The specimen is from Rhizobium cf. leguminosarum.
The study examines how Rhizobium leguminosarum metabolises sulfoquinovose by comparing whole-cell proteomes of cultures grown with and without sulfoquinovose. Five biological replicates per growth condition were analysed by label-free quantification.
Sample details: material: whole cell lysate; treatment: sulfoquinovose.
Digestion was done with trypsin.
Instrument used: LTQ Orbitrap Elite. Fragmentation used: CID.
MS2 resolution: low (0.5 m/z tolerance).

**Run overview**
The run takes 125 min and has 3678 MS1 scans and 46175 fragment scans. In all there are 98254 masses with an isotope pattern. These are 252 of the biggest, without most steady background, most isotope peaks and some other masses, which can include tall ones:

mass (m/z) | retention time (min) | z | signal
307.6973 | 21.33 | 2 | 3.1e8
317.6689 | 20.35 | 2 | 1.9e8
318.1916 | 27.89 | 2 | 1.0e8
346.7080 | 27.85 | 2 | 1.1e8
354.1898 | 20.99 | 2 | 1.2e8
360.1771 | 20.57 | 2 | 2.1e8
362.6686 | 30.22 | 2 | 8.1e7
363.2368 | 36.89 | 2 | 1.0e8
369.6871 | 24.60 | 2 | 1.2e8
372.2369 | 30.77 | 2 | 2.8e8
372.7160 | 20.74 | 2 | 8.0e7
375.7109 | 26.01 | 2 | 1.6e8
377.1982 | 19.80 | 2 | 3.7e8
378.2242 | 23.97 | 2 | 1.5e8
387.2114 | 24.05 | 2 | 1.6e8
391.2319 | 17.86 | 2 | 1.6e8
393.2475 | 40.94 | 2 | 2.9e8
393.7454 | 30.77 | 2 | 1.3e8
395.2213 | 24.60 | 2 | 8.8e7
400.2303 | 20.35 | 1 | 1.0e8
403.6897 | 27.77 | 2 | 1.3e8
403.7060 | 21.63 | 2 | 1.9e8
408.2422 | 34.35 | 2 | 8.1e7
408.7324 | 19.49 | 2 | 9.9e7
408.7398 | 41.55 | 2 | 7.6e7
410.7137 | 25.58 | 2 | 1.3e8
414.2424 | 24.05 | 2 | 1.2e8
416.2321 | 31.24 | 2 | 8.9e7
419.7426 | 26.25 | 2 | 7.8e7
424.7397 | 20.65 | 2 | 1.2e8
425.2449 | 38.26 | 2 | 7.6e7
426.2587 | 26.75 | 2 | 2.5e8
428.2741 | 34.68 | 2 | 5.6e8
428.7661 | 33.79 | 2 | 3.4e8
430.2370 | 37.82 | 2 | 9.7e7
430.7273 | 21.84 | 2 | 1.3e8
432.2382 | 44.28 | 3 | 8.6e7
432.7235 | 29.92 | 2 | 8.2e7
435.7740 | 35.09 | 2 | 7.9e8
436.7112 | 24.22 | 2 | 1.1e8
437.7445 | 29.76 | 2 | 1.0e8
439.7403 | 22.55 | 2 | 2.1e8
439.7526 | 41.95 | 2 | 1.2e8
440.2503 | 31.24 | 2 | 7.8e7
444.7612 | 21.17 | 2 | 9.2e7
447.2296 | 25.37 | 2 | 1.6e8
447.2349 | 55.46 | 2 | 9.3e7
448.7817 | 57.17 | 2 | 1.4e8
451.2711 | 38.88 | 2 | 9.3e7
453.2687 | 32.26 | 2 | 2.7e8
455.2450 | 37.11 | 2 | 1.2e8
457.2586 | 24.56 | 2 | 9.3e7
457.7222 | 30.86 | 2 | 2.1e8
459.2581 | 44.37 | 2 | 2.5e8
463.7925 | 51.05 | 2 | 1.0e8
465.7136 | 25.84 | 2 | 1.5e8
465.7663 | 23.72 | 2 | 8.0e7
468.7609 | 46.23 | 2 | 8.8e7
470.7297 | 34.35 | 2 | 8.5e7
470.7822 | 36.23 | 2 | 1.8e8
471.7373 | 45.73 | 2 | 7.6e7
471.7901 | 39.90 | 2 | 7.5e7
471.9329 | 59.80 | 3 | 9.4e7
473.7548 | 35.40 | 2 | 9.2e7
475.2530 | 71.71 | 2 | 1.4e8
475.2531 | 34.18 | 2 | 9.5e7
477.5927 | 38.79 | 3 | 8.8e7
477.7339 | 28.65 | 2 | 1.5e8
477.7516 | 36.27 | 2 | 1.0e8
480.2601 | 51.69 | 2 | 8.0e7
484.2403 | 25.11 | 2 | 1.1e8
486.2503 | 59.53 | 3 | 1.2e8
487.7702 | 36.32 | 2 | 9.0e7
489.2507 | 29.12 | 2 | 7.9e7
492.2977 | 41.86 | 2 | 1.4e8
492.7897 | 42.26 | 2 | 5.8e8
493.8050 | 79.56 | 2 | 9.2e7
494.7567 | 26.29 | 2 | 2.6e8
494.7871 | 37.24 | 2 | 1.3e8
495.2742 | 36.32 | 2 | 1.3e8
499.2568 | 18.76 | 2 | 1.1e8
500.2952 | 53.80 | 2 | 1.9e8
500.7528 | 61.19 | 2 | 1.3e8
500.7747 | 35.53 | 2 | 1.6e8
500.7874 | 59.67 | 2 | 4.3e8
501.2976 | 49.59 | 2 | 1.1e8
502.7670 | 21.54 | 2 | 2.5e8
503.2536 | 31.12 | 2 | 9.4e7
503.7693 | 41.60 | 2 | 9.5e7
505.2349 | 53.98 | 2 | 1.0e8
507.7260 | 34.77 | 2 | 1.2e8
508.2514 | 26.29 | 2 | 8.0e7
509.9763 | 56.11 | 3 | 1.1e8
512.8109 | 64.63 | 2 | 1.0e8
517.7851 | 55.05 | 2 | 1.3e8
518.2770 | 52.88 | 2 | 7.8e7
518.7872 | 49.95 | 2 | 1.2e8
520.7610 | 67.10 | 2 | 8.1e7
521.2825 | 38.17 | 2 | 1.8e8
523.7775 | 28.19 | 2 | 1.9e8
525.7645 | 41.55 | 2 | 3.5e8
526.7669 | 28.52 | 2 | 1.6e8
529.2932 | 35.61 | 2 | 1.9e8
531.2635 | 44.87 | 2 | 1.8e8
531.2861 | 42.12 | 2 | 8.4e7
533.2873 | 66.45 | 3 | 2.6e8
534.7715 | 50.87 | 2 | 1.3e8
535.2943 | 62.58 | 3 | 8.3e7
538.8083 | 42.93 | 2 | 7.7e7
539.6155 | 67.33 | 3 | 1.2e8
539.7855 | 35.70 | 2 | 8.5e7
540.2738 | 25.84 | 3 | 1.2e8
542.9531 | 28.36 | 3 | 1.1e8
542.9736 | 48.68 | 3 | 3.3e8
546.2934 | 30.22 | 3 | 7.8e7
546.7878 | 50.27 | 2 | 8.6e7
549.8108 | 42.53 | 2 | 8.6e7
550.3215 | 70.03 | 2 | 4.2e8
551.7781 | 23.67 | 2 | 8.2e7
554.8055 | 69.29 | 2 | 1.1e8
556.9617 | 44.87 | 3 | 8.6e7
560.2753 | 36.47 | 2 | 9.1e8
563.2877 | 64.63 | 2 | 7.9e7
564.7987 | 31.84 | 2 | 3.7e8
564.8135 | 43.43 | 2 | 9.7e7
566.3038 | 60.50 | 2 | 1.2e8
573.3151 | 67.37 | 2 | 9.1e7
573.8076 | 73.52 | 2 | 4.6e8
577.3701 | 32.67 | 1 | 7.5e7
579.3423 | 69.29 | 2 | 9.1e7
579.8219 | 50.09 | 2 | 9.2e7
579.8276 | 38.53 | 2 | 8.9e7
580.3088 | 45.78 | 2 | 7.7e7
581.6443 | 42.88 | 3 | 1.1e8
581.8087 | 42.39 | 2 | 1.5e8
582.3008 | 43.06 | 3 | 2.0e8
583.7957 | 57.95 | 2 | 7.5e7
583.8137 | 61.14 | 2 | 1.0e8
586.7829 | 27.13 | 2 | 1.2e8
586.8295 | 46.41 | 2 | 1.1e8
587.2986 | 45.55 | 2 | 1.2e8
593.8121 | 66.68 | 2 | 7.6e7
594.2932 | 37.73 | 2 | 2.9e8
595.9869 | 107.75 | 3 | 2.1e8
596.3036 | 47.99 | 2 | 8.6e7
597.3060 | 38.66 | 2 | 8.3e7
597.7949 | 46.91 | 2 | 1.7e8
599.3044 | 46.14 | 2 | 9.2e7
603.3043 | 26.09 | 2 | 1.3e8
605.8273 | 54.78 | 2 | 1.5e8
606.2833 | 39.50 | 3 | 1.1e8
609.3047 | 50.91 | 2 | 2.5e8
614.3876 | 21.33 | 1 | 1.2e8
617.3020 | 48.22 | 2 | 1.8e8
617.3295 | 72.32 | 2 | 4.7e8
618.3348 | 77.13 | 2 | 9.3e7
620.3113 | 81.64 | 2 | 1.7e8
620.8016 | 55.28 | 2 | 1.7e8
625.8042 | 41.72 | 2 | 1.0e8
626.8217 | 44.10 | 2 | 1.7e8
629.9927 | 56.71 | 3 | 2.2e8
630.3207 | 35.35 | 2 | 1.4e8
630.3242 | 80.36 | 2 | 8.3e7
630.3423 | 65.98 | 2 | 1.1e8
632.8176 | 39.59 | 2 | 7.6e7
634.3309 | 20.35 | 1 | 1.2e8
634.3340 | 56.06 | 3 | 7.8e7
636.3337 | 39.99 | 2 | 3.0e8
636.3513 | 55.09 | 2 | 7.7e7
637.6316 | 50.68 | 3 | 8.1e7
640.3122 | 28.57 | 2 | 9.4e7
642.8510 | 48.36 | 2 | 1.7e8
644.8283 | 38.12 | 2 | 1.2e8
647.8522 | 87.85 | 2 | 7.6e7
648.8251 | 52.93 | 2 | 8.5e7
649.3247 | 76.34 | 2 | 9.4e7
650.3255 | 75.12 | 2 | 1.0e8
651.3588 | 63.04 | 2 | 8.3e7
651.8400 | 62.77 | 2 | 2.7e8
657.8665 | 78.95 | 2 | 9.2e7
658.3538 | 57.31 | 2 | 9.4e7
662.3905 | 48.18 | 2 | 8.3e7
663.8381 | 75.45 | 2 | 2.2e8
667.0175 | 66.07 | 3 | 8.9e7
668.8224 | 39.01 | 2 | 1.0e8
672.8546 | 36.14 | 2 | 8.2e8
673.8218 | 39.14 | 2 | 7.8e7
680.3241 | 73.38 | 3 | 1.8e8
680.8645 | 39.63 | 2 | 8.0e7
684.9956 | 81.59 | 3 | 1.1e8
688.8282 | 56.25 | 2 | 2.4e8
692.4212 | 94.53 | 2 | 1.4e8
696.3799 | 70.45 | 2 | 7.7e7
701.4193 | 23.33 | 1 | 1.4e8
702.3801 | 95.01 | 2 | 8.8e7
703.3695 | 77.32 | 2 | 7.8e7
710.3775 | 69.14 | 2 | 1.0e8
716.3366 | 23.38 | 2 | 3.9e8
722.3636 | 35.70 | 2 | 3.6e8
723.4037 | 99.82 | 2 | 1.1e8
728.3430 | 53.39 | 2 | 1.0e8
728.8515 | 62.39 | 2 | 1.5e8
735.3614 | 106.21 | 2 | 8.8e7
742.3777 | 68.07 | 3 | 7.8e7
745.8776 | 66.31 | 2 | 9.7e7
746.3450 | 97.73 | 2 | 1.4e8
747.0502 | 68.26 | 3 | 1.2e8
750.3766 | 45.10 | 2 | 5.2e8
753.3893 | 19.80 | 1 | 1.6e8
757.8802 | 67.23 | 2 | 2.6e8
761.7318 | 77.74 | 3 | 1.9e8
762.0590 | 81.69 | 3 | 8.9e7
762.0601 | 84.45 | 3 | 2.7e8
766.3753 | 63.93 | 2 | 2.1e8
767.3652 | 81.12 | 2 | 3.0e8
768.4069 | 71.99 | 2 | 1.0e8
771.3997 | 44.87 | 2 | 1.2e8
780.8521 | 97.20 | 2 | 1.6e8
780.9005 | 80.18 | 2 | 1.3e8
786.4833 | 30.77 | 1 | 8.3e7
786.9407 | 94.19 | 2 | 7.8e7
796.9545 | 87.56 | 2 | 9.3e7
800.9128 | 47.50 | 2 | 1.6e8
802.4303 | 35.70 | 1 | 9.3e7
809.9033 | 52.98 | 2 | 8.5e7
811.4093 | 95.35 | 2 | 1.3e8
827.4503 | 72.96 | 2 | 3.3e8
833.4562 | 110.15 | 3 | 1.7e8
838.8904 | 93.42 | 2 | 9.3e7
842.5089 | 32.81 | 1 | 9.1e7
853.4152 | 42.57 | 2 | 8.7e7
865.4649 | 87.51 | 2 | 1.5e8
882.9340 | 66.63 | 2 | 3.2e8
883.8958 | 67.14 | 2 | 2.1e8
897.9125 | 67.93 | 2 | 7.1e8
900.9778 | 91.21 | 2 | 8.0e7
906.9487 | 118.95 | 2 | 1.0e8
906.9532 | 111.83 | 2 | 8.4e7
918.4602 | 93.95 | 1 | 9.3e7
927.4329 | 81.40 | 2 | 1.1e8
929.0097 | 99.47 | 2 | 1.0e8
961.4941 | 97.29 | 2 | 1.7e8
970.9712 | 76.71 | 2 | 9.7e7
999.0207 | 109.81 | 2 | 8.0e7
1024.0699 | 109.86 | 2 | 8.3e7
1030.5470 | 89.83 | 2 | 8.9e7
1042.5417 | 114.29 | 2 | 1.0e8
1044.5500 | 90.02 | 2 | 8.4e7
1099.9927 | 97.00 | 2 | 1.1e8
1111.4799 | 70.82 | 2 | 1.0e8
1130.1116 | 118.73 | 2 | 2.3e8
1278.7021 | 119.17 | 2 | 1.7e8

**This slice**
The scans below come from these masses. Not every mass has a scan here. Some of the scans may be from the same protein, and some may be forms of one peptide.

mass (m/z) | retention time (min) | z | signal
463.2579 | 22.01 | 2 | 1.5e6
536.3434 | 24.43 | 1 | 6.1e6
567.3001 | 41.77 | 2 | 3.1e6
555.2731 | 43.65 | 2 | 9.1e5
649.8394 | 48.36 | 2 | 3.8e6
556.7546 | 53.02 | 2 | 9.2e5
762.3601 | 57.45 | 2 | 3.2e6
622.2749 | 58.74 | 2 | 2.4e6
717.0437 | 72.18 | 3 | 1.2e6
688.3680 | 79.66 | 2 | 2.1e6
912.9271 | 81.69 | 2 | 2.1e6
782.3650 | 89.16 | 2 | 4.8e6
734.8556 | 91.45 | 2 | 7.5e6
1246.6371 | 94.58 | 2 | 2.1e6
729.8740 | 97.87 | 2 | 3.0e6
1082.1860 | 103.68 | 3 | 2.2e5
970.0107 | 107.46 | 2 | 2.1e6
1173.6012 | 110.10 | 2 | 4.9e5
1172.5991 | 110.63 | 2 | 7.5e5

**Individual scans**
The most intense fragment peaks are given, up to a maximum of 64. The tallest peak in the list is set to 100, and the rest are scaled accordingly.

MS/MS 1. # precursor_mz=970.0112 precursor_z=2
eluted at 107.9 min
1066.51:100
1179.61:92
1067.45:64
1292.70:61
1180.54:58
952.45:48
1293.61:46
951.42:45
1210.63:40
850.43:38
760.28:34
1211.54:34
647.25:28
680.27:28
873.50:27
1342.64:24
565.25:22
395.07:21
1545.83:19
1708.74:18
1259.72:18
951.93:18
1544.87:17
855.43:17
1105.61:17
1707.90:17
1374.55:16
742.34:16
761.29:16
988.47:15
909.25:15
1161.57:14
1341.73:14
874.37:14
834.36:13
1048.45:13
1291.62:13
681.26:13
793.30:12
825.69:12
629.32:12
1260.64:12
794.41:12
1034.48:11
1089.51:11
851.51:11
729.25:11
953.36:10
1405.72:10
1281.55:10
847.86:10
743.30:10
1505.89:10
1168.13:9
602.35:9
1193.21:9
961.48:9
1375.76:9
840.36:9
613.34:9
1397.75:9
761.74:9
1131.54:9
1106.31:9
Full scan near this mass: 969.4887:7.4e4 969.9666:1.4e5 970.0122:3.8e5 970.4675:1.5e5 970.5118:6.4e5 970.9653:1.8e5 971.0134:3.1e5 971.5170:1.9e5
Best match: LFESGLLIDTGIDGLYGR
Estimated confidence: 99%
Peak annotations:
- 1066.51: y10+
- 1179.61: y11+
- 1067.45: y10+ 13C
- 1292.70: y12+
- 1180.54: y11+ 13C
- 1293.61: y12+ 13C
- 951.42: y9+
- 850.43: y8+
- 760.28: b7+
- 647.25: b6+
- 680.27: y6+
- 873.50: b8+
- 565.25: y5+
- 395.07: y3+
- 1545.83: b15+ 13C
- 1708.74: b16+ 13C
- 1259.72: b12+
- 1544.87: b15+
- 855.43: b8-H2O+
- 1707.90: b16+
- 1374.55: b13+
- 742.34: b7-H2O+
- 761.29: b7+ 13C
- 988.47: b9+
- 1161.57: y11-H2O+
- 874.37: b8+ 13C
- 1048.45: y10-H2O+
- 681.26: y6+ 13C
- 793.30: y7+
- 629.32: b6-H2O+
- 1260.64: b12+ 13C
- 1089.51: b10+
- 851.51: y8+ 13C
- 1405.72: y13+
- 743.30: b7-H2O+ 13C

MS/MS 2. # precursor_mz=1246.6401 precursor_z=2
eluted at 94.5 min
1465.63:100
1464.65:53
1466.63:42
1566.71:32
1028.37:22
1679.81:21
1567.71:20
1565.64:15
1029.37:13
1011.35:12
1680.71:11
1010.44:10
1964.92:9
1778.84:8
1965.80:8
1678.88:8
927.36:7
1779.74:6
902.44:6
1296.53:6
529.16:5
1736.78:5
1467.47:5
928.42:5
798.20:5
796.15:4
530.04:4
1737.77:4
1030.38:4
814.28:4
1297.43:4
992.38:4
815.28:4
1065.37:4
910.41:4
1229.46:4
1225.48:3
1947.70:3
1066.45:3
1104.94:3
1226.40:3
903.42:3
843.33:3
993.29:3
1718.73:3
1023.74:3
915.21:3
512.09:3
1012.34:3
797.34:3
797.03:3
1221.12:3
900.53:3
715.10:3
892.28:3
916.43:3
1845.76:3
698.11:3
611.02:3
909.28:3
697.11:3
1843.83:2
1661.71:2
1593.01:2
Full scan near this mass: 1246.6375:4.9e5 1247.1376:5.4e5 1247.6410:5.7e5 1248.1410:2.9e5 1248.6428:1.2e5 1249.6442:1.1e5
Best match: GQEATDIVLTPAAC(+57.02)YPLYPTIAK
Estimated confidence: 90%
Peak annotations:
- 1464.65: y13+
- 1028.37: b10+
- 1565.64: y14+
- 1029.37: b10+ 13C
- 1011.35: b10-NH3+
- 1010.44: b10-H2O+
- 1678.88: y15+
- 927.36: b9+
- 902.44: y8+
- 1296.53: y11+
- 529.16: y5+
- 928.42: b9+ 13C
- 814.28: b8+
- 1297.43: y11+ 13C
- 1065.37: y9+
- 910.41: b9-NH3+
- 1225.48: y10+
- 1226.40: y10+ 13C
- 903.42: y8+ 13C
- 1012.34: b10-NH3+ 13C
- 715.10: b7+
- 698.11: b7-NH3+
- 909.28: b9-H2O+
- 697.11: b7-H2O+
- 1661.71: y15-NH3+

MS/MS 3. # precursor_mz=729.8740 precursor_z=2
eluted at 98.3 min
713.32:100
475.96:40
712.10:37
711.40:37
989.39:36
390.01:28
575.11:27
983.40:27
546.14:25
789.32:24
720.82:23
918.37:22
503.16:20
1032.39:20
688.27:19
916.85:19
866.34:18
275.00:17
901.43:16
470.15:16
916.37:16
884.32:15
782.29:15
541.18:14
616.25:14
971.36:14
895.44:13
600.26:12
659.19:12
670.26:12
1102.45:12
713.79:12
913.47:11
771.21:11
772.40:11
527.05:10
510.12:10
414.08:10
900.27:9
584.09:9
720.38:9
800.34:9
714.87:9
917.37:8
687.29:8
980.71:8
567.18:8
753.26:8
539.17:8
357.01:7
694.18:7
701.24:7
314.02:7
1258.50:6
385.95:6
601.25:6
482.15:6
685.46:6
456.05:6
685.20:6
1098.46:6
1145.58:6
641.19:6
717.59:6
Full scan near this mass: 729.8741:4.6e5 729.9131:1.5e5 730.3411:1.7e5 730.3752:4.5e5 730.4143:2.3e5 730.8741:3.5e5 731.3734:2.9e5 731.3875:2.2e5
Best match: DVAALAETIVDADR
Estimated confidence: 99%
Peak annotations:
- 475.96: y4+
- 989.39: y9+
- 575.11: y5+
- 983.40: b10+
- 789.32: y7+
- 720.82: p-H2O++
- 918.37: y8+
- 688.27: y6+
- 866.34: b9-H2O+
- 470.15: b5+
- 884.32: b9+
- 541.18: b6+
- 971.36: y9-H2O+
- 670.26: b7+
- 1102.45: y10+
- 771.21: b8+
- 753.26: b8-H2O+
- 357.01: b4+
- 1098.46: b11+

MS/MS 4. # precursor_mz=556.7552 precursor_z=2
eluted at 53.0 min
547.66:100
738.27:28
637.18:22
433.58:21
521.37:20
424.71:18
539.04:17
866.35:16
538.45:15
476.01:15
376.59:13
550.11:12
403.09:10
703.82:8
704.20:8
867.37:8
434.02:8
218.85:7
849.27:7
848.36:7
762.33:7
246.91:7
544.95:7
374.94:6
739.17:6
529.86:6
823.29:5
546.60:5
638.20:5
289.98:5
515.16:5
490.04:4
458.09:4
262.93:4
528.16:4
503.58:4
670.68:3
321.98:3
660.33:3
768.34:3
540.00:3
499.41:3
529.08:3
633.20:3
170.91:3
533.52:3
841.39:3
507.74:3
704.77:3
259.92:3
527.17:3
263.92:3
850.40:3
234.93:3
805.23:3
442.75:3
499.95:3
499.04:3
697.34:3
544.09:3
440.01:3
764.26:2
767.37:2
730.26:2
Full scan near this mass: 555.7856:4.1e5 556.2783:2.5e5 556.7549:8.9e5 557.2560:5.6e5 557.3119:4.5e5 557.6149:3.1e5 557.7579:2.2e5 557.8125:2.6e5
Best match: DMQTSFLDR
Estimated confidence: 99%
Peak annotations:
- 547.66: p-H2O++
- 738.27: y6+
- 637.18: y5+
- 433.58: y7++
- 424.71: y7-H2O++
- 866.35: y7+
- 476.01: b4+
- 550.11: y4+
- 403.09: y3+
- 867.37: y7+ 13C
- 218.85: a2+
- 849.27: y7-NH3+
- 848.36: y7-H2O+
- 246.91: b2+
- 374.94: b3+
- 739.17: y6+ 13C
- 823.29: b7+
- 638.20: y5+ 13C
- 289.98: y2+
- 458.09: b4-H2O+
- 850.40: y7-NH3+ 13C
- 805.23: b7-H2O+

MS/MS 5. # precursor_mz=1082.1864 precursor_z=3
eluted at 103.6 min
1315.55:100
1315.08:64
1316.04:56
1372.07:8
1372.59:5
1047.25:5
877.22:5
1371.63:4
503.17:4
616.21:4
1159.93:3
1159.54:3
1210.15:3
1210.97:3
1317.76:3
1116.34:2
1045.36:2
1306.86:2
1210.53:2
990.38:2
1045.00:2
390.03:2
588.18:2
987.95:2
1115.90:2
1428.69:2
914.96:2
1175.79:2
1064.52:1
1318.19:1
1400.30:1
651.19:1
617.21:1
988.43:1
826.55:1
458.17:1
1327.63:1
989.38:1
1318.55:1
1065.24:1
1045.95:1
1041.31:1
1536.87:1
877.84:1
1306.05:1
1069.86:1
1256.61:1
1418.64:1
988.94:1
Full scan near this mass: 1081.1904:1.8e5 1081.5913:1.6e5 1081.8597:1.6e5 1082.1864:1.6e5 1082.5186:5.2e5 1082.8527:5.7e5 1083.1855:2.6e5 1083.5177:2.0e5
Best match: FELLIPITSAANPTAC(+57.02)MSFNYHQDAFGTK
Estimated confidence: 90%
Peak annotations:
- 1315.55: y24++
- 1372.07: y25++
- 877.22: y24+++
- 503.17: b4+
- 616.21: b5+
- 1159.93: y21++
- 1210.15: y22++
- 1116.34: y20++
- 1045.36: y18++
- 990.38: y27+++
- 617.21: b5+ 13C

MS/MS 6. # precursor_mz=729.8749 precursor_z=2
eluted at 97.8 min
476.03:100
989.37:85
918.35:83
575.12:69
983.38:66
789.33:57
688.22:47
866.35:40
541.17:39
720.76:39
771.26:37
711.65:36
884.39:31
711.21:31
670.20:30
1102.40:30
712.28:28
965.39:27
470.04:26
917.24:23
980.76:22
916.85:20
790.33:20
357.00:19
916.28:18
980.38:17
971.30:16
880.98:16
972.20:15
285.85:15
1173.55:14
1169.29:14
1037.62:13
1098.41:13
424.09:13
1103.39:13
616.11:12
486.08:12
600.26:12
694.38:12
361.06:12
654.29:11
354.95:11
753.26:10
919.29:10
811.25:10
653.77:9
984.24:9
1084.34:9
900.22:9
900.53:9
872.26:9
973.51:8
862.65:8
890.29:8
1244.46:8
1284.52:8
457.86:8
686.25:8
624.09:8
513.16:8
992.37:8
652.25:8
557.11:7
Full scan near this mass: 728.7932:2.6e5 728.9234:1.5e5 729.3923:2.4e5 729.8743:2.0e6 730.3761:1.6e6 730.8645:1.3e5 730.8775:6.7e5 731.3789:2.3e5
The same precursor as scan 3. Recurring here: that scan's b11+, y4+, y5+, y6+, y7+, y8+, y9+ and y10+.
Best match: DVAALAETIVDADR
Estimated confidence: 99%
Peak annotations:
- 476.03: y4+
- 989.37: y9+
- 918.35: y8+
- 575.12: y5+
- 983.38: b10+
- 789.33: y7+
- 688.22: y6+
- 866.35: b9-H2O+
- 541.17: b6+
- 720.76: p-H2O++
- 771.26: b8+
- 884.39: b9+
- 670.20: b7+
- 1102.40: y10+
- 965.39: b10-H2O+
- 470.04: b5+
- 790.33: y7+ 13C
- 357.00: b4+
- 1173.55: y11+
- 1098.41: b11+
- 1103.39: y10+ 13C
- 361.06: y3+
- 753.26: b8-H2O+
- 919.29: y8+ 13C
- 984.24: b10+ 13C
- 1244.46: y12+
- 1284.52: b13+
- 513.16: a6+
- 652.25: b7-H2O+
- 557.11: y5-H2O+

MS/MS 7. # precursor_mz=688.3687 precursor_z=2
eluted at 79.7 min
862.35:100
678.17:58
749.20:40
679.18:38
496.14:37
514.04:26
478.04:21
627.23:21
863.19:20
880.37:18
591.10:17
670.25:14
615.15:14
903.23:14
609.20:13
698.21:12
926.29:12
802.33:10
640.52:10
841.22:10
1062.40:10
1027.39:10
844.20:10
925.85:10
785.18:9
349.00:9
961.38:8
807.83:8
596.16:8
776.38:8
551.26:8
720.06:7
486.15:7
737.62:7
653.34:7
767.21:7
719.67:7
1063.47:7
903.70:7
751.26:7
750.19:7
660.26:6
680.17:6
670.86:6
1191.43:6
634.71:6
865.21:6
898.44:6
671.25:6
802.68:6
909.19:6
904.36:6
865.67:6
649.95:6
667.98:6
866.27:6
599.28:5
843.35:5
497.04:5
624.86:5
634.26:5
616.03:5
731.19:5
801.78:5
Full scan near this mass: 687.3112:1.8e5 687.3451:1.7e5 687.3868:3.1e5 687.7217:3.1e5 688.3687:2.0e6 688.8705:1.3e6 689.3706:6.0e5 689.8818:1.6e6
Best match: ALETVLASLEDSK
Estimated confidence: 99%
Peak annotations:
- 862.35: y8+
- 678.17: y6+
- 749.20: y7+
- 496.14: b5-H2O+
- 514.04: b5+
- 478.04: y4+
- 627.23: b6+
- 863.19: y8+ 13C
- 880.37: b9-H2O+
- 591.10: y5+
- 670.25: a7+
- 609.20: b6-H2O+
- 698.21: b7+
- 1062.40: y10+
- 1027.39: b10+
- 844.20: y8-H2O+
- 785.18: b8+
- 349.00: y3+
- 961.38: y9+
- 596.16: y11++
- 486.15: a5+
- 767.21: b8-H2O+
- 1063.47: y10+ 13C
- 750.19: y7+ 13C
- 1191.43: y11+
- 898.44: b9+
- 497.04: b5-H2O+ 13C
- 731.19: y7-H2O+

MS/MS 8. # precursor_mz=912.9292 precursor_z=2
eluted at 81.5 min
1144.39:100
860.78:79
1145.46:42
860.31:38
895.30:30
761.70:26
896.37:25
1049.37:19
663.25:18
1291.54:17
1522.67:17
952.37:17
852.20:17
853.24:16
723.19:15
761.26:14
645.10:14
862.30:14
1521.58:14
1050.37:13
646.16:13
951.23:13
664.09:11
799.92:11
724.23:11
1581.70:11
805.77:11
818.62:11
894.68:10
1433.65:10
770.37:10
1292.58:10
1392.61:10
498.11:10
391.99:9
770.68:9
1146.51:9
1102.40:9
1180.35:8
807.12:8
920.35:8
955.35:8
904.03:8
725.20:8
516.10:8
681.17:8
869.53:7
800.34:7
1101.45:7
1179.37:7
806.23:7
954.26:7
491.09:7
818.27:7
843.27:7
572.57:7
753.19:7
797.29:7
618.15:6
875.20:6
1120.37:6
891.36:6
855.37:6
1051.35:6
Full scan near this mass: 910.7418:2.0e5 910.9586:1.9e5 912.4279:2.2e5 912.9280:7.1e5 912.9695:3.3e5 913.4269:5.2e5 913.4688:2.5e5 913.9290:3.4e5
Best match: no reliable match

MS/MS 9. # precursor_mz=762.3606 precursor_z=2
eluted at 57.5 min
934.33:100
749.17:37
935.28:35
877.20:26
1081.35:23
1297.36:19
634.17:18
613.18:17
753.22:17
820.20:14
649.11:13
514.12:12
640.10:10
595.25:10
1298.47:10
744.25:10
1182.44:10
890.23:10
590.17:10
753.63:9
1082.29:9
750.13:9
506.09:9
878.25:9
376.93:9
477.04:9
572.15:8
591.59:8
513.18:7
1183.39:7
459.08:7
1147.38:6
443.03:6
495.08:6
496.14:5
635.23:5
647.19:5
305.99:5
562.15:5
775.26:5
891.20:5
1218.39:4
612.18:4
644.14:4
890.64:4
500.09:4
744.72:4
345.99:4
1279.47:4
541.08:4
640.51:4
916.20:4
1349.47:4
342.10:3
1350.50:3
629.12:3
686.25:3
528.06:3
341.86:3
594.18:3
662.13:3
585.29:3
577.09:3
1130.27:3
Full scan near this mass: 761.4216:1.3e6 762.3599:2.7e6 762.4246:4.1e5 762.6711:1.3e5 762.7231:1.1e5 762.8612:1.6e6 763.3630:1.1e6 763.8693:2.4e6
Best match: LIDTFGGADGAEAMR
Estimated confidence: 99%
Peak annotations:
- 934.33: y10+
- 749.17: y7+
- 935.28: y10+ 13C
- 877.20: y9+
- 1081.35: y11+
- 1297.36: y13+
- 634.17: y6+
- 753.22: p-H2O++
- 820.20: y8+
- 649.11: y13++
- 640.10: y13-H2O++
- 1298.47: y13+ 13C
- 1182.44: y12+
- 890.23: b9+
- 590.17: b5+
- 1082.29: y11+ 13C
- 750.13: y7+ 13C
- 506.09: y4+
- 878.25: y9+ 13C
- 376.93: y3+
- 572.15: b5-H2O+
- 591.59: y12++
- 1183.39: y12+ 13C
- 1147.38: b12+
- 443.03: b4+
- 635.23: y6+ 13C
- 647.19: b6+
- 305.99: y2+
- 562.15: a5+
- 775.26: b8+
- 1218.39: b13+
- 1279.47: y13-H2O+
- 541.08: y11++
- 916.20: y10-H2O+
- 1349.47: b14+
- 342.10: b3+
- 1350.50: b14+ 13C
- 629.12: b6-H2O+
- 686.25: b7-H2O+
- 577.09: y5+

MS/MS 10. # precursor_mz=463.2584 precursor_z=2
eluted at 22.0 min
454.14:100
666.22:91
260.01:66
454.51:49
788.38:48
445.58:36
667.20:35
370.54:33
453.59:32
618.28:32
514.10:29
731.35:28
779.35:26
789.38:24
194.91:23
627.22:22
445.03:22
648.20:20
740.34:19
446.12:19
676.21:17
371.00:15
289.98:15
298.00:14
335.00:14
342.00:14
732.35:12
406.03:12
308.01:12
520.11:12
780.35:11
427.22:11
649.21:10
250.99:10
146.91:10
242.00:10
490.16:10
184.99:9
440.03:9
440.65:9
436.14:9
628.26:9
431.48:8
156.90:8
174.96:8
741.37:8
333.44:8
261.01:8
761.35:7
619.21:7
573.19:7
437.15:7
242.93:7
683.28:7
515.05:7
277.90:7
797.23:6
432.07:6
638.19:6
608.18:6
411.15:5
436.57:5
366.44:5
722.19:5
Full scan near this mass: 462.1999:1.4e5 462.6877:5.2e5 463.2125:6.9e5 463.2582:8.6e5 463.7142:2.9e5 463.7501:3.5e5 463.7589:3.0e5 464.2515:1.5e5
Best match: HGLGATELK
Estimated confidence: 99%
Peak annotations:
- 454.14: p-H2O++
- 666.22: b7+
- 260.01: y2+
- 788.38: y8+
- 667.20: b7+ 13C
- 618.28: y6+
- 731.35: y7+
- 779.35: b8+
- 789.38: y8+ 13C
- 194.91: b2+
- 648.20: b7-H2O+
- 732.35: y7+ 13C
- 308.01: b3+
- 780.35: b8+ 13C
- 649.21: b7-H2O+ 13C
- 146.91: y1+
- 490.16: y4+
- 436.14: b5+
- 761.35: b8-H2O+
- 619.21: y6+ 13C
- 638.19: a7+

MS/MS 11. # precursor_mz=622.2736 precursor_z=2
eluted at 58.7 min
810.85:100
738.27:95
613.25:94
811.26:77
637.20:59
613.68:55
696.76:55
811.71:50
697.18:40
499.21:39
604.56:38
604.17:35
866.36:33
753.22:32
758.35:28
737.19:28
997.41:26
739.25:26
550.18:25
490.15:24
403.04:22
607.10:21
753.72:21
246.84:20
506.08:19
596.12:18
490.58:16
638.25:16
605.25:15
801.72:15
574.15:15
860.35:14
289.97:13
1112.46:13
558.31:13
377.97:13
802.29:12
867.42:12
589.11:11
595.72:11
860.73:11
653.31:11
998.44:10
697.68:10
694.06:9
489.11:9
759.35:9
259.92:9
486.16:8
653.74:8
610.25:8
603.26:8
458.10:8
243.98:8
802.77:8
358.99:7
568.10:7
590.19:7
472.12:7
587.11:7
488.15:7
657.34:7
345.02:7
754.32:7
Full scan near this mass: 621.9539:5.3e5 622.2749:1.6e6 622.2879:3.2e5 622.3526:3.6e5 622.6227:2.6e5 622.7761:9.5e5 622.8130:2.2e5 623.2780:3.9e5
Against scan 4, this peptide measures about 131.04 Da heavier. Recurring here: scan 4's y2+, y3+, y4+, y5+, y6+ and y7+. Shifted by that mass, divided by the ion's charge: scan 4's b2+ to 377.97 (b3+ here), b3+ to 506.08 (b4+ here), b4+ to 607.10 (b5+ here), y7++ to 499.21 (y8++ here).
Best match: MDMQTSFLDR
Estimated confidence: 99%
Peak annotations:
- 738.27: y6+
- 613.25: p-H2O++
- 637.20: y5+
- 499.21: y8++
- 866.36: y7+
- 997.41: y8+
- 739.25: y6+ 13C
- 550.18: y4+
- 403.04: y3+
- 607.10: b5+
- 246.84: b2+
- 506.08: b4+
- 638.25: y5+ 13C
- 289.97: y2+
- 1112.46: y9+
- 377.97: b3+
- 867.42: y7+ 13C
- 589.11: b5-H2O+
- 998.44: y8+ 13C
- 694.06: b6+
- 489.11: b4-NH3+
- 488.15: b4-H2O+

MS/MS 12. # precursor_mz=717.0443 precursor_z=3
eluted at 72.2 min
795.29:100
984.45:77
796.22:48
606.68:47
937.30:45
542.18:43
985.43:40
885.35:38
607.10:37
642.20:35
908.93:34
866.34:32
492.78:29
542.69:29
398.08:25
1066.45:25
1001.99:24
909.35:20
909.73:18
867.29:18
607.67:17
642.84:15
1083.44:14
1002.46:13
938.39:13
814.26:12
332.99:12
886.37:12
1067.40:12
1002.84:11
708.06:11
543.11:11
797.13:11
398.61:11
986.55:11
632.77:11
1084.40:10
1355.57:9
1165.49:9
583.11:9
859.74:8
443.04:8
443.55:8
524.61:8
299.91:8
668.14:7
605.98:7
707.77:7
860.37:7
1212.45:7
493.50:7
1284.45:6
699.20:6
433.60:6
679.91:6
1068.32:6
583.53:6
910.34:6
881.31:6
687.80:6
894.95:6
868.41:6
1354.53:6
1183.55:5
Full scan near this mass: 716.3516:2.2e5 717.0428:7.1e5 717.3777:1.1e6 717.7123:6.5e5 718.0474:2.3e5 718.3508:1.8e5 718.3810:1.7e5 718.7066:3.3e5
Best match: (-17.03)-QAAPHLNVAVVEAAPEHVWK
Estimated confidence: 99%
Peak annotations:
- 795.29: y6+
- 984.45: b10+
- 796.22: y6+ 13C
- 606.68: b12++
- 937.30: y8+
- 542.18: b11++
- 985.43: b10+ 13C
- 885.35: b9+
- 642.20: b13++
- 908.93: b18++
- 866.34: y7+
- 492.78: b10++
- 398.08: y6++
- 1066.45: y9+
- 1001.99: b19++
- 867.29: y7+ 13C
- 1083.44: b11+
- 938.39: y8+ 13C
- 814.26: b8+
- 332.99: y2+ or b4-H2O+
- 886.37: b9+ 13C
- 1067.40: y9+ 13C
- 632.77: y11++ or y17+++
- 1084.40: b11+ 13C
- 1165.49: y10+
- 583.11: y10++ or b6-H2O+
- 443.04: b9++
- 1212.45: b12+
- 433.60: y7++
- 1354.53: b14+

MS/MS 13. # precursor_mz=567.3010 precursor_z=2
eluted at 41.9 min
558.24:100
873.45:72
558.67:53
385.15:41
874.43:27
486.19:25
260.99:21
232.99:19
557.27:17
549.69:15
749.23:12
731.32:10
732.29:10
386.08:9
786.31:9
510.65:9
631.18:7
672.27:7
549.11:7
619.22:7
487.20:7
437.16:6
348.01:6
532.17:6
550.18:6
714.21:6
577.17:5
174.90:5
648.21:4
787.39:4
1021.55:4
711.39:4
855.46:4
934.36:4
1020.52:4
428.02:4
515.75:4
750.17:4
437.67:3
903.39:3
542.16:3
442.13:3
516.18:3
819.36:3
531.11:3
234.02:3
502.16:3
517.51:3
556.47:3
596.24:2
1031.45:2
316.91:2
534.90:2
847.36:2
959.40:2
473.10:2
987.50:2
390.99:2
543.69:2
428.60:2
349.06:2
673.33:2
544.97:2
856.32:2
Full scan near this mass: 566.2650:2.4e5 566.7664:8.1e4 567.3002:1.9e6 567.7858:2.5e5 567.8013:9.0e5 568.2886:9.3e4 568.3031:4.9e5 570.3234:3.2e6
Best match: LFSNDATPIR
Estimated confidence: 99%
Peak annotations:
- 558.24: p-H2O++
- 873.45: y8+
- 385.15: y3+
- 874.43: y8+ 13C
- 486.19: y4+
- 260.99: b2+
- 232.99: a2+
- 557.27: y5+
- 749.23: b7+
- 731.32: b7-H2O+
- 386.08: y3+ 13C
- 786.31: y7+
- 510.65: y9++
- 631.18: b6-NH3+
- 672.27: y6+
- 487.20: y4+ 13C
- 437.16: y8++
- 348.01: b3+
- 577.17: b5+
- 648.21: b6+
- 787.39: y7+ 13C
- 1020.52: y9+
- 750.17: b7+ 13C
- 959.40: b9+
- 673.33: y6+ 13C

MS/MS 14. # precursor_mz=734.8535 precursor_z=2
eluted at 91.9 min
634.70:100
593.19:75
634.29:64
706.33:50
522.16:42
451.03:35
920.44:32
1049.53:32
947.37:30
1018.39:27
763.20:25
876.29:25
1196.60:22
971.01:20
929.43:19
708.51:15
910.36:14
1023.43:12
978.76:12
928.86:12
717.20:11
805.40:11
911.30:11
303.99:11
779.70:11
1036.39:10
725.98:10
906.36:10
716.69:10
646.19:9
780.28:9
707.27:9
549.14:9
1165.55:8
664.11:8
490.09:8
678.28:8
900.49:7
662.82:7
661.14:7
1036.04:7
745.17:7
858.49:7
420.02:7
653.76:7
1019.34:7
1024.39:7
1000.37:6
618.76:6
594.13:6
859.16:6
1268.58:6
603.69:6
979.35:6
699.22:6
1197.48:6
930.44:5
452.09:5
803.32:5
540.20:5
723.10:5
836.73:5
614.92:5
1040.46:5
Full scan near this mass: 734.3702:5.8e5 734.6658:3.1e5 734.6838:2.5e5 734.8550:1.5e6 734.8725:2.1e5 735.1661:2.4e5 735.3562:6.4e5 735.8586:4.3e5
Best match: SGQFEDVIAAFER
Estimated confidence: 99%
Peak annotations:
- 593.19: y5+
- 706.33: y6+
- 522.16: y4+
- 451.03: y3+
- 920.44: y8+
- 1049.53: y9+
- 947.37: b9+
- 1018.39: b10+
- 763.20: b7+
- 876.29: b8+
- 1196.60: y10+
- 929.43: b9-H2O+
- 805.40: y7+
- 303.99: y2+
- 725.98: p-H2O++
- 646.19: b6-H2O+
- 707.27: y6+ 13C
- 549.14: b5+
- 1165.55: b11+
- 664.11: b6+
- 662.82: y11++
- 745.17: b7-H2O+
- 420.02: b4+
- 653.76: y11-H2O++
- 1019.34: b10+ 13C
- 1000.37: b10-H2O+
- 594.13: y5+ 13C
- 1197.48: y10+ 13C
- 452.09: y3+ 13C

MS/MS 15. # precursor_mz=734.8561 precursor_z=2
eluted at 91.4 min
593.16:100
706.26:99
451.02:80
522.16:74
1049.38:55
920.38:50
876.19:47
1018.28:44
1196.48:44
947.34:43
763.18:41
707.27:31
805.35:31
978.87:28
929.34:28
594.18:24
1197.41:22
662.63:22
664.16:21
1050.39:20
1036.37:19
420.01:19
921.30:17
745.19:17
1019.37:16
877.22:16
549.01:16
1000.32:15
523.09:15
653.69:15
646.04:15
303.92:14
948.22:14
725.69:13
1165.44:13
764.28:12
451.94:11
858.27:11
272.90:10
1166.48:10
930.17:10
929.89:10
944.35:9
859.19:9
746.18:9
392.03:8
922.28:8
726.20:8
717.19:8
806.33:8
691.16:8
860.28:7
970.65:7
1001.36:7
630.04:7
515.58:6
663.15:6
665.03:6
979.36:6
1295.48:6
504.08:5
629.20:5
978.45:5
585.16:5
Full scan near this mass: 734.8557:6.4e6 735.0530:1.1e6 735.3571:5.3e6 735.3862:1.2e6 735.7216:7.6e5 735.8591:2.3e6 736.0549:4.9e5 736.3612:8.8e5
The same precursor as scan 14. Shared peaks include that scan's y4+, y5+, y6+, y7+, y8+, y9+, y10+ and y11++.
Best match: SGQFEDVIAAFER
Estimated confidence: 99%
Peak annotations:
- 593.16: y5+
- 706.26: y6+
- 451.02: y3+
- 522.16: y4+
- 1049.38: y9+
- 920.38: y8+
- 876.19: b8+
- 1018.28: b10+
- 1196.48: y10+
- 947.34: b9+
- 763.18: b7+
- 707.27: y6+ 13C
- 805.35: y7+
- 929.34: b9-H2O+
- 594.18: y5+ 13C
- 1197.41: y10+ 13C
- 662.63: y11++
- 664.16: b6+
- 1050.39: y9+ 13C
- 420.01: b4+
- 921.30: y8+ 13C
- 745.19: b7-H2O+
- 1019.37: b10+ 13C
- 877.22: b8+ 13C
- 549.01: b5+
- 1000.32: b10-H2O+
- 523.09: y4+ 13C
- 646.04: b6-H2O+
- 303.92: y2+
- 948.22: b9+ 13C
- 725.69: p-H2O++
- 1165.44: b11+
- 764.28: b7+ 13C
- 451.94: y3+ 13C
- 858.27: b8-H2O+
- 272.90: b3+
- 1166.48: b11+ 13C
- 392.03: a4+
- 806.33: y7+ 13C
- 691.16: y12++
- 665.03: b6+ 13C
- 504.08: y4-H2O+

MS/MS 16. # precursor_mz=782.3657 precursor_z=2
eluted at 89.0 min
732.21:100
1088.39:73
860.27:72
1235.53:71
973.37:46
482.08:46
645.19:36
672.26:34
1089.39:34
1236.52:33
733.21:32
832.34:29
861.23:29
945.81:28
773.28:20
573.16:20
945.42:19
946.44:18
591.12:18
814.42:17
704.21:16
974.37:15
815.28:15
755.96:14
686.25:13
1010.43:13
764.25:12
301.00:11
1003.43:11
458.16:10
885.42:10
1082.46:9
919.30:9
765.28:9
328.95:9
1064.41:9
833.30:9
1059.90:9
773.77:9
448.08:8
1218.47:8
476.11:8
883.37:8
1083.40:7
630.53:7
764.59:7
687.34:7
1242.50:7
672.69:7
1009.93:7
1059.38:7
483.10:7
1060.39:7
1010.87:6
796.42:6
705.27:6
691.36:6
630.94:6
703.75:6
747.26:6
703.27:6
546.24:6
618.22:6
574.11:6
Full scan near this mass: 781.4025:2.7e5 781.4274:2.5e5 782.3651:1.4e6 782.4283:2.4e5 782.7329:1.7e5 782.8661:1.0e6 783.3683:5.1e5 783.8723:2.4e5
Best match: TGGLFDLQSYC(+57.02)FR
Estimated confidence: 99%
Peak annotations:
- 732.21: y5+
- 1088.39: y8+
- 860.27: y6+
- 1235.53: y9+
- 973.37: y7+
- 482.08: y3+
- 645.19: y4+
- 1089.39: y8+ 13C
- 1236.52: y9+ 13C
- 733.21: y5+ 13C
- 832.34: b8+
- 861.23: y6+ 13C
- 773.28: p-H2O++
- 573.16: b6-H2O+
- 591.12: b6+
- 814.42: b8-H2O+
- 704.21: b7+
- 974.37: y7+ 13C
- 686.25: b7-H2O+
- 301.00: a4+
- 458.16: b5-H2O+
- 1082.46: b10+
- 919.30: b9+
- 328.95: b4+
- 1064.41: b10-H2O+
- 833.30: b8+ 13C
- 448.08: a5+
- 1218.47: y9-NH3+
- 476.11: b5+
- 1083.40: b10+ 13C
- 687.34: b7-H2O+ 13C
- 1242.50: b11+
- 483.10: y3+ 13C
- 705.27: b7+ 13C
- 703.75: y11++
- 618.22: y9++
- 574.11: b6-H2O+ 13C

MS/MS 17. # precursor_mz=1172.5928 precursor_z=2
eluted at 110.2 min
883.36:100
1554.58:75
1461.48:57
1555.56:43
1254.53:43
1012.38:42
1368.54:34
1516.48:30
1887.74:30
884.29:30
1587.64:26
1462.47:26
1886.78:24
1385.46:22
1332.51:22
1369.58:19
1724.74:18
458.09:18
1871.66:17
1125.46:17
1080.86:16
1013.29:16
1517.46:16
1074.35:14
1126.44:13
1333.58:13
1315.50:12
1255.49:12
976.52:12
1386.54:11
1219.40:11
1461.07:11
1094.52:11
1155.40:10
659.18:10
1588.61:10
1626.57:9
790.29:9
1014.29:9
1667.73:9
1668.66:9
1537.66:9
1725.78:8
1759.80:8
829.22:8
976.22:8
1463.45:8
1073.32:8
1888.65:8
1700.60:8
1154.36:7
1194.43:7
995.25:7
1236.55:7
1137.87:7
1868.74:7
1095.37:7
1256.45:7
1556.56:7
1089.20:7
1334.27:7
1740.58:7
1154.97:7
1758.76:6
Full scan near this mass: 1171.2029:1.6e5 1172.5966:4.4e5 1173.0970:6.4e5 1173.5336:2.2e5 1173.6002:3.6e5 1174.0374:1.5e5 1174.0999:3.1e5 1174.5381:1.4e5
Best match: MLDIFGIWNEIEPEAQPITK
Estimated confidence: 85%
Peak annotations:
- 883.36: y8+
- 1554.58: y13+
- 1461.48: b12+
- 1555.56: y13+ 13C
- 1254.53: y11+
- 1012.38: y9+
- 1368.54: y12+
- 1887.74: b16+ 13C
- 884.29: y8+ 13C
- 1462.47: b12+ 13C
- 1886.78: b16+
- 1332.51: b11+
- 1369.58: y12+ 13C
- 1724.74: y15+
- 458.09: y4+
- 1871.66: y16+
- 1125.46: y10+
- 1013.29: y9+ 13C
- 1126.44: y10+ 13C
- 1333.58: b11+ 13C
- 1315.50: b11-NH3+
- 1255.49: y11+ 13C
- 976.52: b8+
- 1219.40: b10+
- 659.18: b6-H2O+
- 790.29: b7+
- 1667.73: y14+
- 1668.66: y14+ 13C
- 1537.66: y13-NH3+
- 1725.78: y15+ 13C
- 1759.80: b15+ 13C
- 1073.32: b9-NH3+
- 995.25: y9-NH3+
- 1236.55: y11-H2O+
- 1868.74: b16-H2O+
- 1740.58: b15-H2O+
- 1758.76: b15+

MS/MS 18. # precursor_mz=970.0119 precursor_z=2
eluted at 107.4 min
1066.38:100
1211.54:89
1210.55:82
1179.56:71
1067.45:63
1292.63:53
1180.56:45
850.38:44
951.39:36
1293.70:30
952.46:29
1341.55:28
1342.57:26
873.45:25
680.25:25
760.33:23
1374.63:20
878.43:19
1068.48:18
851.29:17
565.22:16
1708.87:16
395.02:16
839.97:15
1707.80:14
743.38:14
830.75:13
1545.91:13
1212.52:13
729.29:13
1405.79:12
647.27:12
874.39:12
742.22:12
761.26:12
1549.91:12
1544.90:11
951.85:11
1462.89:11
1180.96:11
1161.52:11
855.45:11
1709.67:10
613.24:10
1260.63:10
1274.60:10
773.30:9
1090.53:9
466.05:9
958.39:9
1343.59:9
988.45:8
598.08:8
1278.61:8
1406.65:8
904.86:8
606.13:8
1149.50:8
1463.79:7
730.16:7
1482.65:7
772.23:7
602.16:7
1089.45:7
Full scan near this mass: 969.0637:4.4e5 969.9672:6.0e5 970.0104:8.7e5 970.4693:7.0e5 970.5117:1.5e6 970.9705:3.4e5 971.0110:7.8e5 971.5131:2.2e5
Same precursor as scan 1. Shared peaks include scan 1's y5+, y6+, y8+, y9+, y10+, y11+, y12+ and y13+.
Best match: LFESGLLIDTGIDGLYGR
Estimated confidence: 99%
Peak annotations:
- 1066.38: y10+
- 1179.56: y11+
- 1067.45: y10+ 13C
- 1292.63: y12+
- 1180.56: y11+ 13C
- 850.38: y8+
- 951.39: y9+
- 1293.70: y12+ 13C
- 873.45: b8+
- 680.25: y6+
- 760.33: b7+
- 1374.63: b13+
- 851.29: y8+ 13C
- 565.22: y5+
- 1708.87: b16+ 13C
- 395.02: y3+
- 839.97: y16++
- 1707.80: b16+
- 1405.79: y13+
- 647.27: b6+
- 874.39: b8+ 13C
- 761.26: b7+ 13C
- 1161.52: y11-H2O+
- 855.45: b8-H2O+
- 1274.60: y12-H2O+
- 988.45: b9+
- 1406.65: y13+ 13C
- 1089.45: b10+

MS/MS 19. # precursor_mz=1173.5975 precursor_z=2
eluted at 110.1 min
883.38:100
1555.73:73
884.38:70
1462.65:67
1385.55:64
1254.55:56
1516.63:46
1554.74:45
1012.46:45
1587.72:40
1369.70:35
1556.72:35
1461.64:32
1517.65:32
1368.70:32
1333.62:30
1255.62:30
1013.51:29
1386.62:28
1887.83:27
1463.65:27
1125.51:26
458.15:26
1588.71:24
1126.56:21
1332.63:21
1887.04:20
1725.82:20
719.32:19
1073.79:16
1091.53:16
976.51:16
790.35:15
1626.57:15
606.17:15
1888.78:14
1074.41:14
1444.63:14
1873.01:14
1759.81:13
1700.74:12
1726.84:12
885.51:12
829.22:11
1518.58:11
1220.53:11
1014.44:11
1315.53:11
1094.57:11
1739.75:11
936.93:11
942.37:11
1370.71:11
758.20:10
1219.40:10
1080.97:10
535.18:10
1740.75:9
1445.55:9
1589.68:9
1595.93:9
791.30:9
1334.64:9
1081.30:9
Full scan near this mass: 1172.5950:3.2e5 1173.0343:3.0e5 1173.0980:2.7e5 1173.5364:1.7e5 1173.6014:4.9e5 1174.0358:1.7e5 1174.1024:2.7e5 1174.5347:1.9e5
Best match: MLEVFGIWDEIEPEAQPITK as its M+1 isotope
Estimated confidence: 65%
Other candidates: MLEVFGIWN(+0.98)EIEPEAQPITK as its M+1 isotope (25%)
Peak annotations (first sequence):
- 883.38: y8+
- 1555.73: y13+
- 884.38: y8+ 13C
- 1462.65: b12+
- 1254.55: y11+
- 1012.46: y9+
- 1369.70: y12+
- 1556.72: y13+ 13C
- 1333.62: b11+
- 1255.62: y11+ 13C
- 1013.51: y9+ 13C
- 1887.83: b16+
- 1463.65: b12+ 13C
- 1125.51: y10+
- 458.15: y4+
- 1126.56: y10+ 13C
- 1725.82: y15+
- 1091.53: b9+
- 976.51: b8+
- 790.35: b7+
- 1888.78: b16+ 13C
- 1074.41: b9-NH3+
- 1444.63: b12-H2O+
- 1873.01: y16+
- 1759.81: b15+
- 1726.84: y15+ 13C
- 1220.53: b10+
- 1315.53: b11-H2O+
- 936.93: y16++
- 1370.71: y12+ 13C
- 1445.55: b12-H2O+ 13C
- 791.30: b7+ 13C
- 1334.64: b11+ 13C

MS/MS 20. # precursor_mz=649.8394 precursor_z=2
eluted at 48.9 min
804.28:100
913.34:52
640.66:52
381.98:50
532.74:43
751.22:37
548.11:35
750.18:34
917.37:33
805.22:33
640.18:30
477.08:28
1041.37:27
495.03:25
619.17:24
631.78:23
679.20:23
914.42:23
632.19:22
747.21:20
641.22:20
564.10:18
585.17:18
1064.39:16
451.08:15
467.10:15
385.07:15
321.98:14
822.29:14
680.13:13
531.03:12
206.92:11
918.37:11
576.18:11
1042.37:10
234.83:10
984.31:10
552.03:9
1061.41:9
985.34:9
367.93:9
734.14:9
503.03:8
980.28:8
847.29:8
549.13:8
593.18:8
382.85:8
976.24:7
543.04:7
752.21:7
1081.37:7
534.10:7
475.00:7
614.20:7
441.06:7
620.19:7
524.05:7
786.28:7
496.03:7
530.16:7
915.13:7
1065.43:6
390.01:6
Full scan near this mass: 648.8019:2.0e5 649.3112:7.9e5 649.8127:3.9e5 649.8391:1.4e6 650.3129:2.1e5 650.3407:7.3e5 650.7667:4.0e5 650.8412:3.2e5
Best match: SFFIGQAAGTTAK
Estimated confidence: 99%
Peak annotations:
- 804.28: y9+
- 640.66: p-H2O++
- 381.98: b3+
- 532.74: y11++
- 751.22: b7+
- 548.11: y6+
- 917.37: y10+
- 805.22: y9+ 13C
- 477.08: y5+ or b4-H2O+
- 495.03: b4+
- 619.17: y7+
- 747.21: y8+
- 1064.39: y11+
- 467.10: a4+
- 822.29: b8+
- 206.92: a2+
- 918.37: y10+ 13C
- 234.83: b2+
- 552.03: b5+
- 734.14: b7-NH3+
- 980.28: b10+
- 549.13: y6+ 13C
- 382.85: b3+ 13C
- 752.21: b7+ 13C
- 1081.37: b11+
- 534.10: b5-H2O+
- 620.19: y7+ 13C
- 524.05: a5+
- 786.28: y9-H2O+
- 496.03: b4+ 13C
- 530.16: y6-H2O+
- 1065.43: y11+ 13C

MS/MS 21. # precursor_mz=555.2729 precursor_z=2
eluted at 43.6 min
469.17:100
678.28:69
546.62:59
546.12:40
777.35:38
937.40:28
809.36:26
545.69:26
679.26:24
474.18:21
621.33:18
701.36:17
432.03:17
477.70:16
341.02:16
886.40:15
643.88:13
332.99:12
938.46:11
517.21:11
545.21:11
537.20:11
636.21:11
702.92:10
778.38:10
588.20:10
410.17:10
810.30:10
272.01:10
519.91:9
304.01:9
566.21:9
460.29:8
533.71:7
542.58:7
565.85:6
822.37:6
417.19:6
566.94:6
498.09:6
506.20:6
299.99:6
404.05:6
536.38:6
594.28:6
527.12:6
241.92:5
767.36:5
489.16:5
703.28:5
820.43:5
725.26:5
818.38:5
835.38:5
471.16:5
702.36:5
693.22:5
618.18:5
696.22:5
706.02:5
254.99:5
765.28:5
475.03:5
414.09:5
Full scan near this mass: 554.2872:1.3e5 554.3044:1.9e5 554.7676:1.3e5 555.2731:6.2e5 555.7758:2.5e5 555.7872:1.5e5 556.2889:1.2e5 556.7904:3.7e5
Best match: TAC(+57.02)VGFGLER
Estimated confidence: 99%
Peak annotations:
- 469.17: y8++
- 678.28: y6+
- 546.62: p-H2O++
- 777.35: y7+
- 937.40: y8+
- 679.26: y6+ 13C
- 474.18: y4+
- 621.33: y5+
- 432.03: b4+
- 332.99: b3+
- 938.46: y8+ 13C
- 636.21: b6+
- 778.38: y7+ 13C
- 304.01: y2+
- 417.19: y3+
- 404.05: a4+
- 489.16: b5+
- 471.16: b5-H2O+
- 693.22: b7+
- 618.18: b6-H2O+
- 475.03: y4+ 13C
- 414.09: b4-H2O+

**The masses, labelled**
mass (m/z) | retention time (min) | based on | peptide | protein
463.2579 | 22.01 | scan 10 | HGLGATELK | 2-octaprenyl-6-methoxyphenyl hydroxylase (A0A2K9Z9Z6)
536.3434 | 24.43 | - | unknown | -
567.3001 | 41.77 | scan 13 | LFSNDATPIR | 2-octaprenyl-6-methoxyphenyl hydroxylase (A0A2K9Z9Z6)
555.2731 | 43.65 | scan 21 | TAC(+57.02)VGFGLER | Amino acid--[acyl-carrier-protein] ligase (A0A154IS27)
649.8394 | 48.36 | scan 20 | SFFIGQAAGTTAK | 2-octaprenyl-6-methoxyphenyl hydroxylase (A0A2K9Z9Z6)
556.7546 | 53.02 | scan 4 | DMQTSFLDR | Amino acid--[acyl-carrier-protein] ligase (A0A154IS27)
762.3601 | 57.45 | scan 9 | LIDTFGGADGAEAMR | Amino acid--[acyl-carrier-protein] ligase (A0A154IS27)
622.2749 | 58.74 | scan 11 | MDMQTSFLDR | Amino acid--[acyl-carrier-protein] ligase (A0A154IS27)
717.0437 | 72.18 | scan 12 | (-17.03)-QAAPHLNVAVVEAAPEHVWK | 2-octaprenyl-6-methoxyphenyl hydroxylase (A0A2K9Z9Z6)
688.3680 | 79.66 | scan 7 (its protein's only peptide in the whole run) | ALETVLASLEDSK | rsfS (rests on one peptide)
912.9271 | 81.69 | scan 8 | unknown | -
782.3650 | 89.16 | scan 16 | TGGLFDLQSYC(+57.02)FR | Amino acid--[acyl-carrier-protein] ligase (A0A154IS27)
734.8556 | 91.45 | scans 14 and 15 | SGQFEDVIAAFER | Amino acid--[acyl-carrier-protein] ligase (A0A154IS27)
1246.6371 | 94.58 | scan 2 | GQEATDIVLTPAAC(+57.02)YPLYPTIAK | Amino acid--[acyl-carrier-protein] ligase (A0A154IS27)
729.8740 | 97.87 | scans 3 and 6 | DVAALAETIVDADR | 2-octaprenyl-6-methoxyphenyl hydroxylase (A0A2K9Z9Z6)
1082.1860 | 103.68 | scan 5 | FELLIPITSAANPTAC(+57.02)MSFNYHQDAFGTK | Amino acid--[acyl-carrier-protein] ligase (A0A154IS27)
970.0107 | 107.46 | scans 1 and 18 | LFESGLLIDTGIDGLYGR | Amino acid--[acyl-carrier-protein] ligase (A0A154IS27)
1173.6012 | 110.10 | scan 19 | MLEVFGIWDEIEPEAQPITK as its M+1 isotope (uncertain) | -
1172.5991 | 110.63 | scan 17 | MLDIFGIWNEIEPEAQPITK | -

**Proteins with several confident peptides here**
- Scans 1, 2, 4, 5, 9, 11, 14, 15, 16, 18 and 21: 9 peptides of Amino acid--[acyl-carrier-protein] ligase (A4A59_35395, A0A154IS27, Rhizobium leguminosarum). These scans cover residues 1-56, 108-130, 137-149, 226-254 and 267-276 of its 302 residues.
- Scans 3, 6, 10, 12, 13 and 20: 5 peptides of 2-octaprenyl-6-methoxyphenyl hydroxylase (CUJ84_Chr004566, A0A2K9Z9Z6, Rhizobium leguminosarum). These scans cover residues 22-41, 130-138, 306-319, 354-363 and 381-393 of its 404 residues.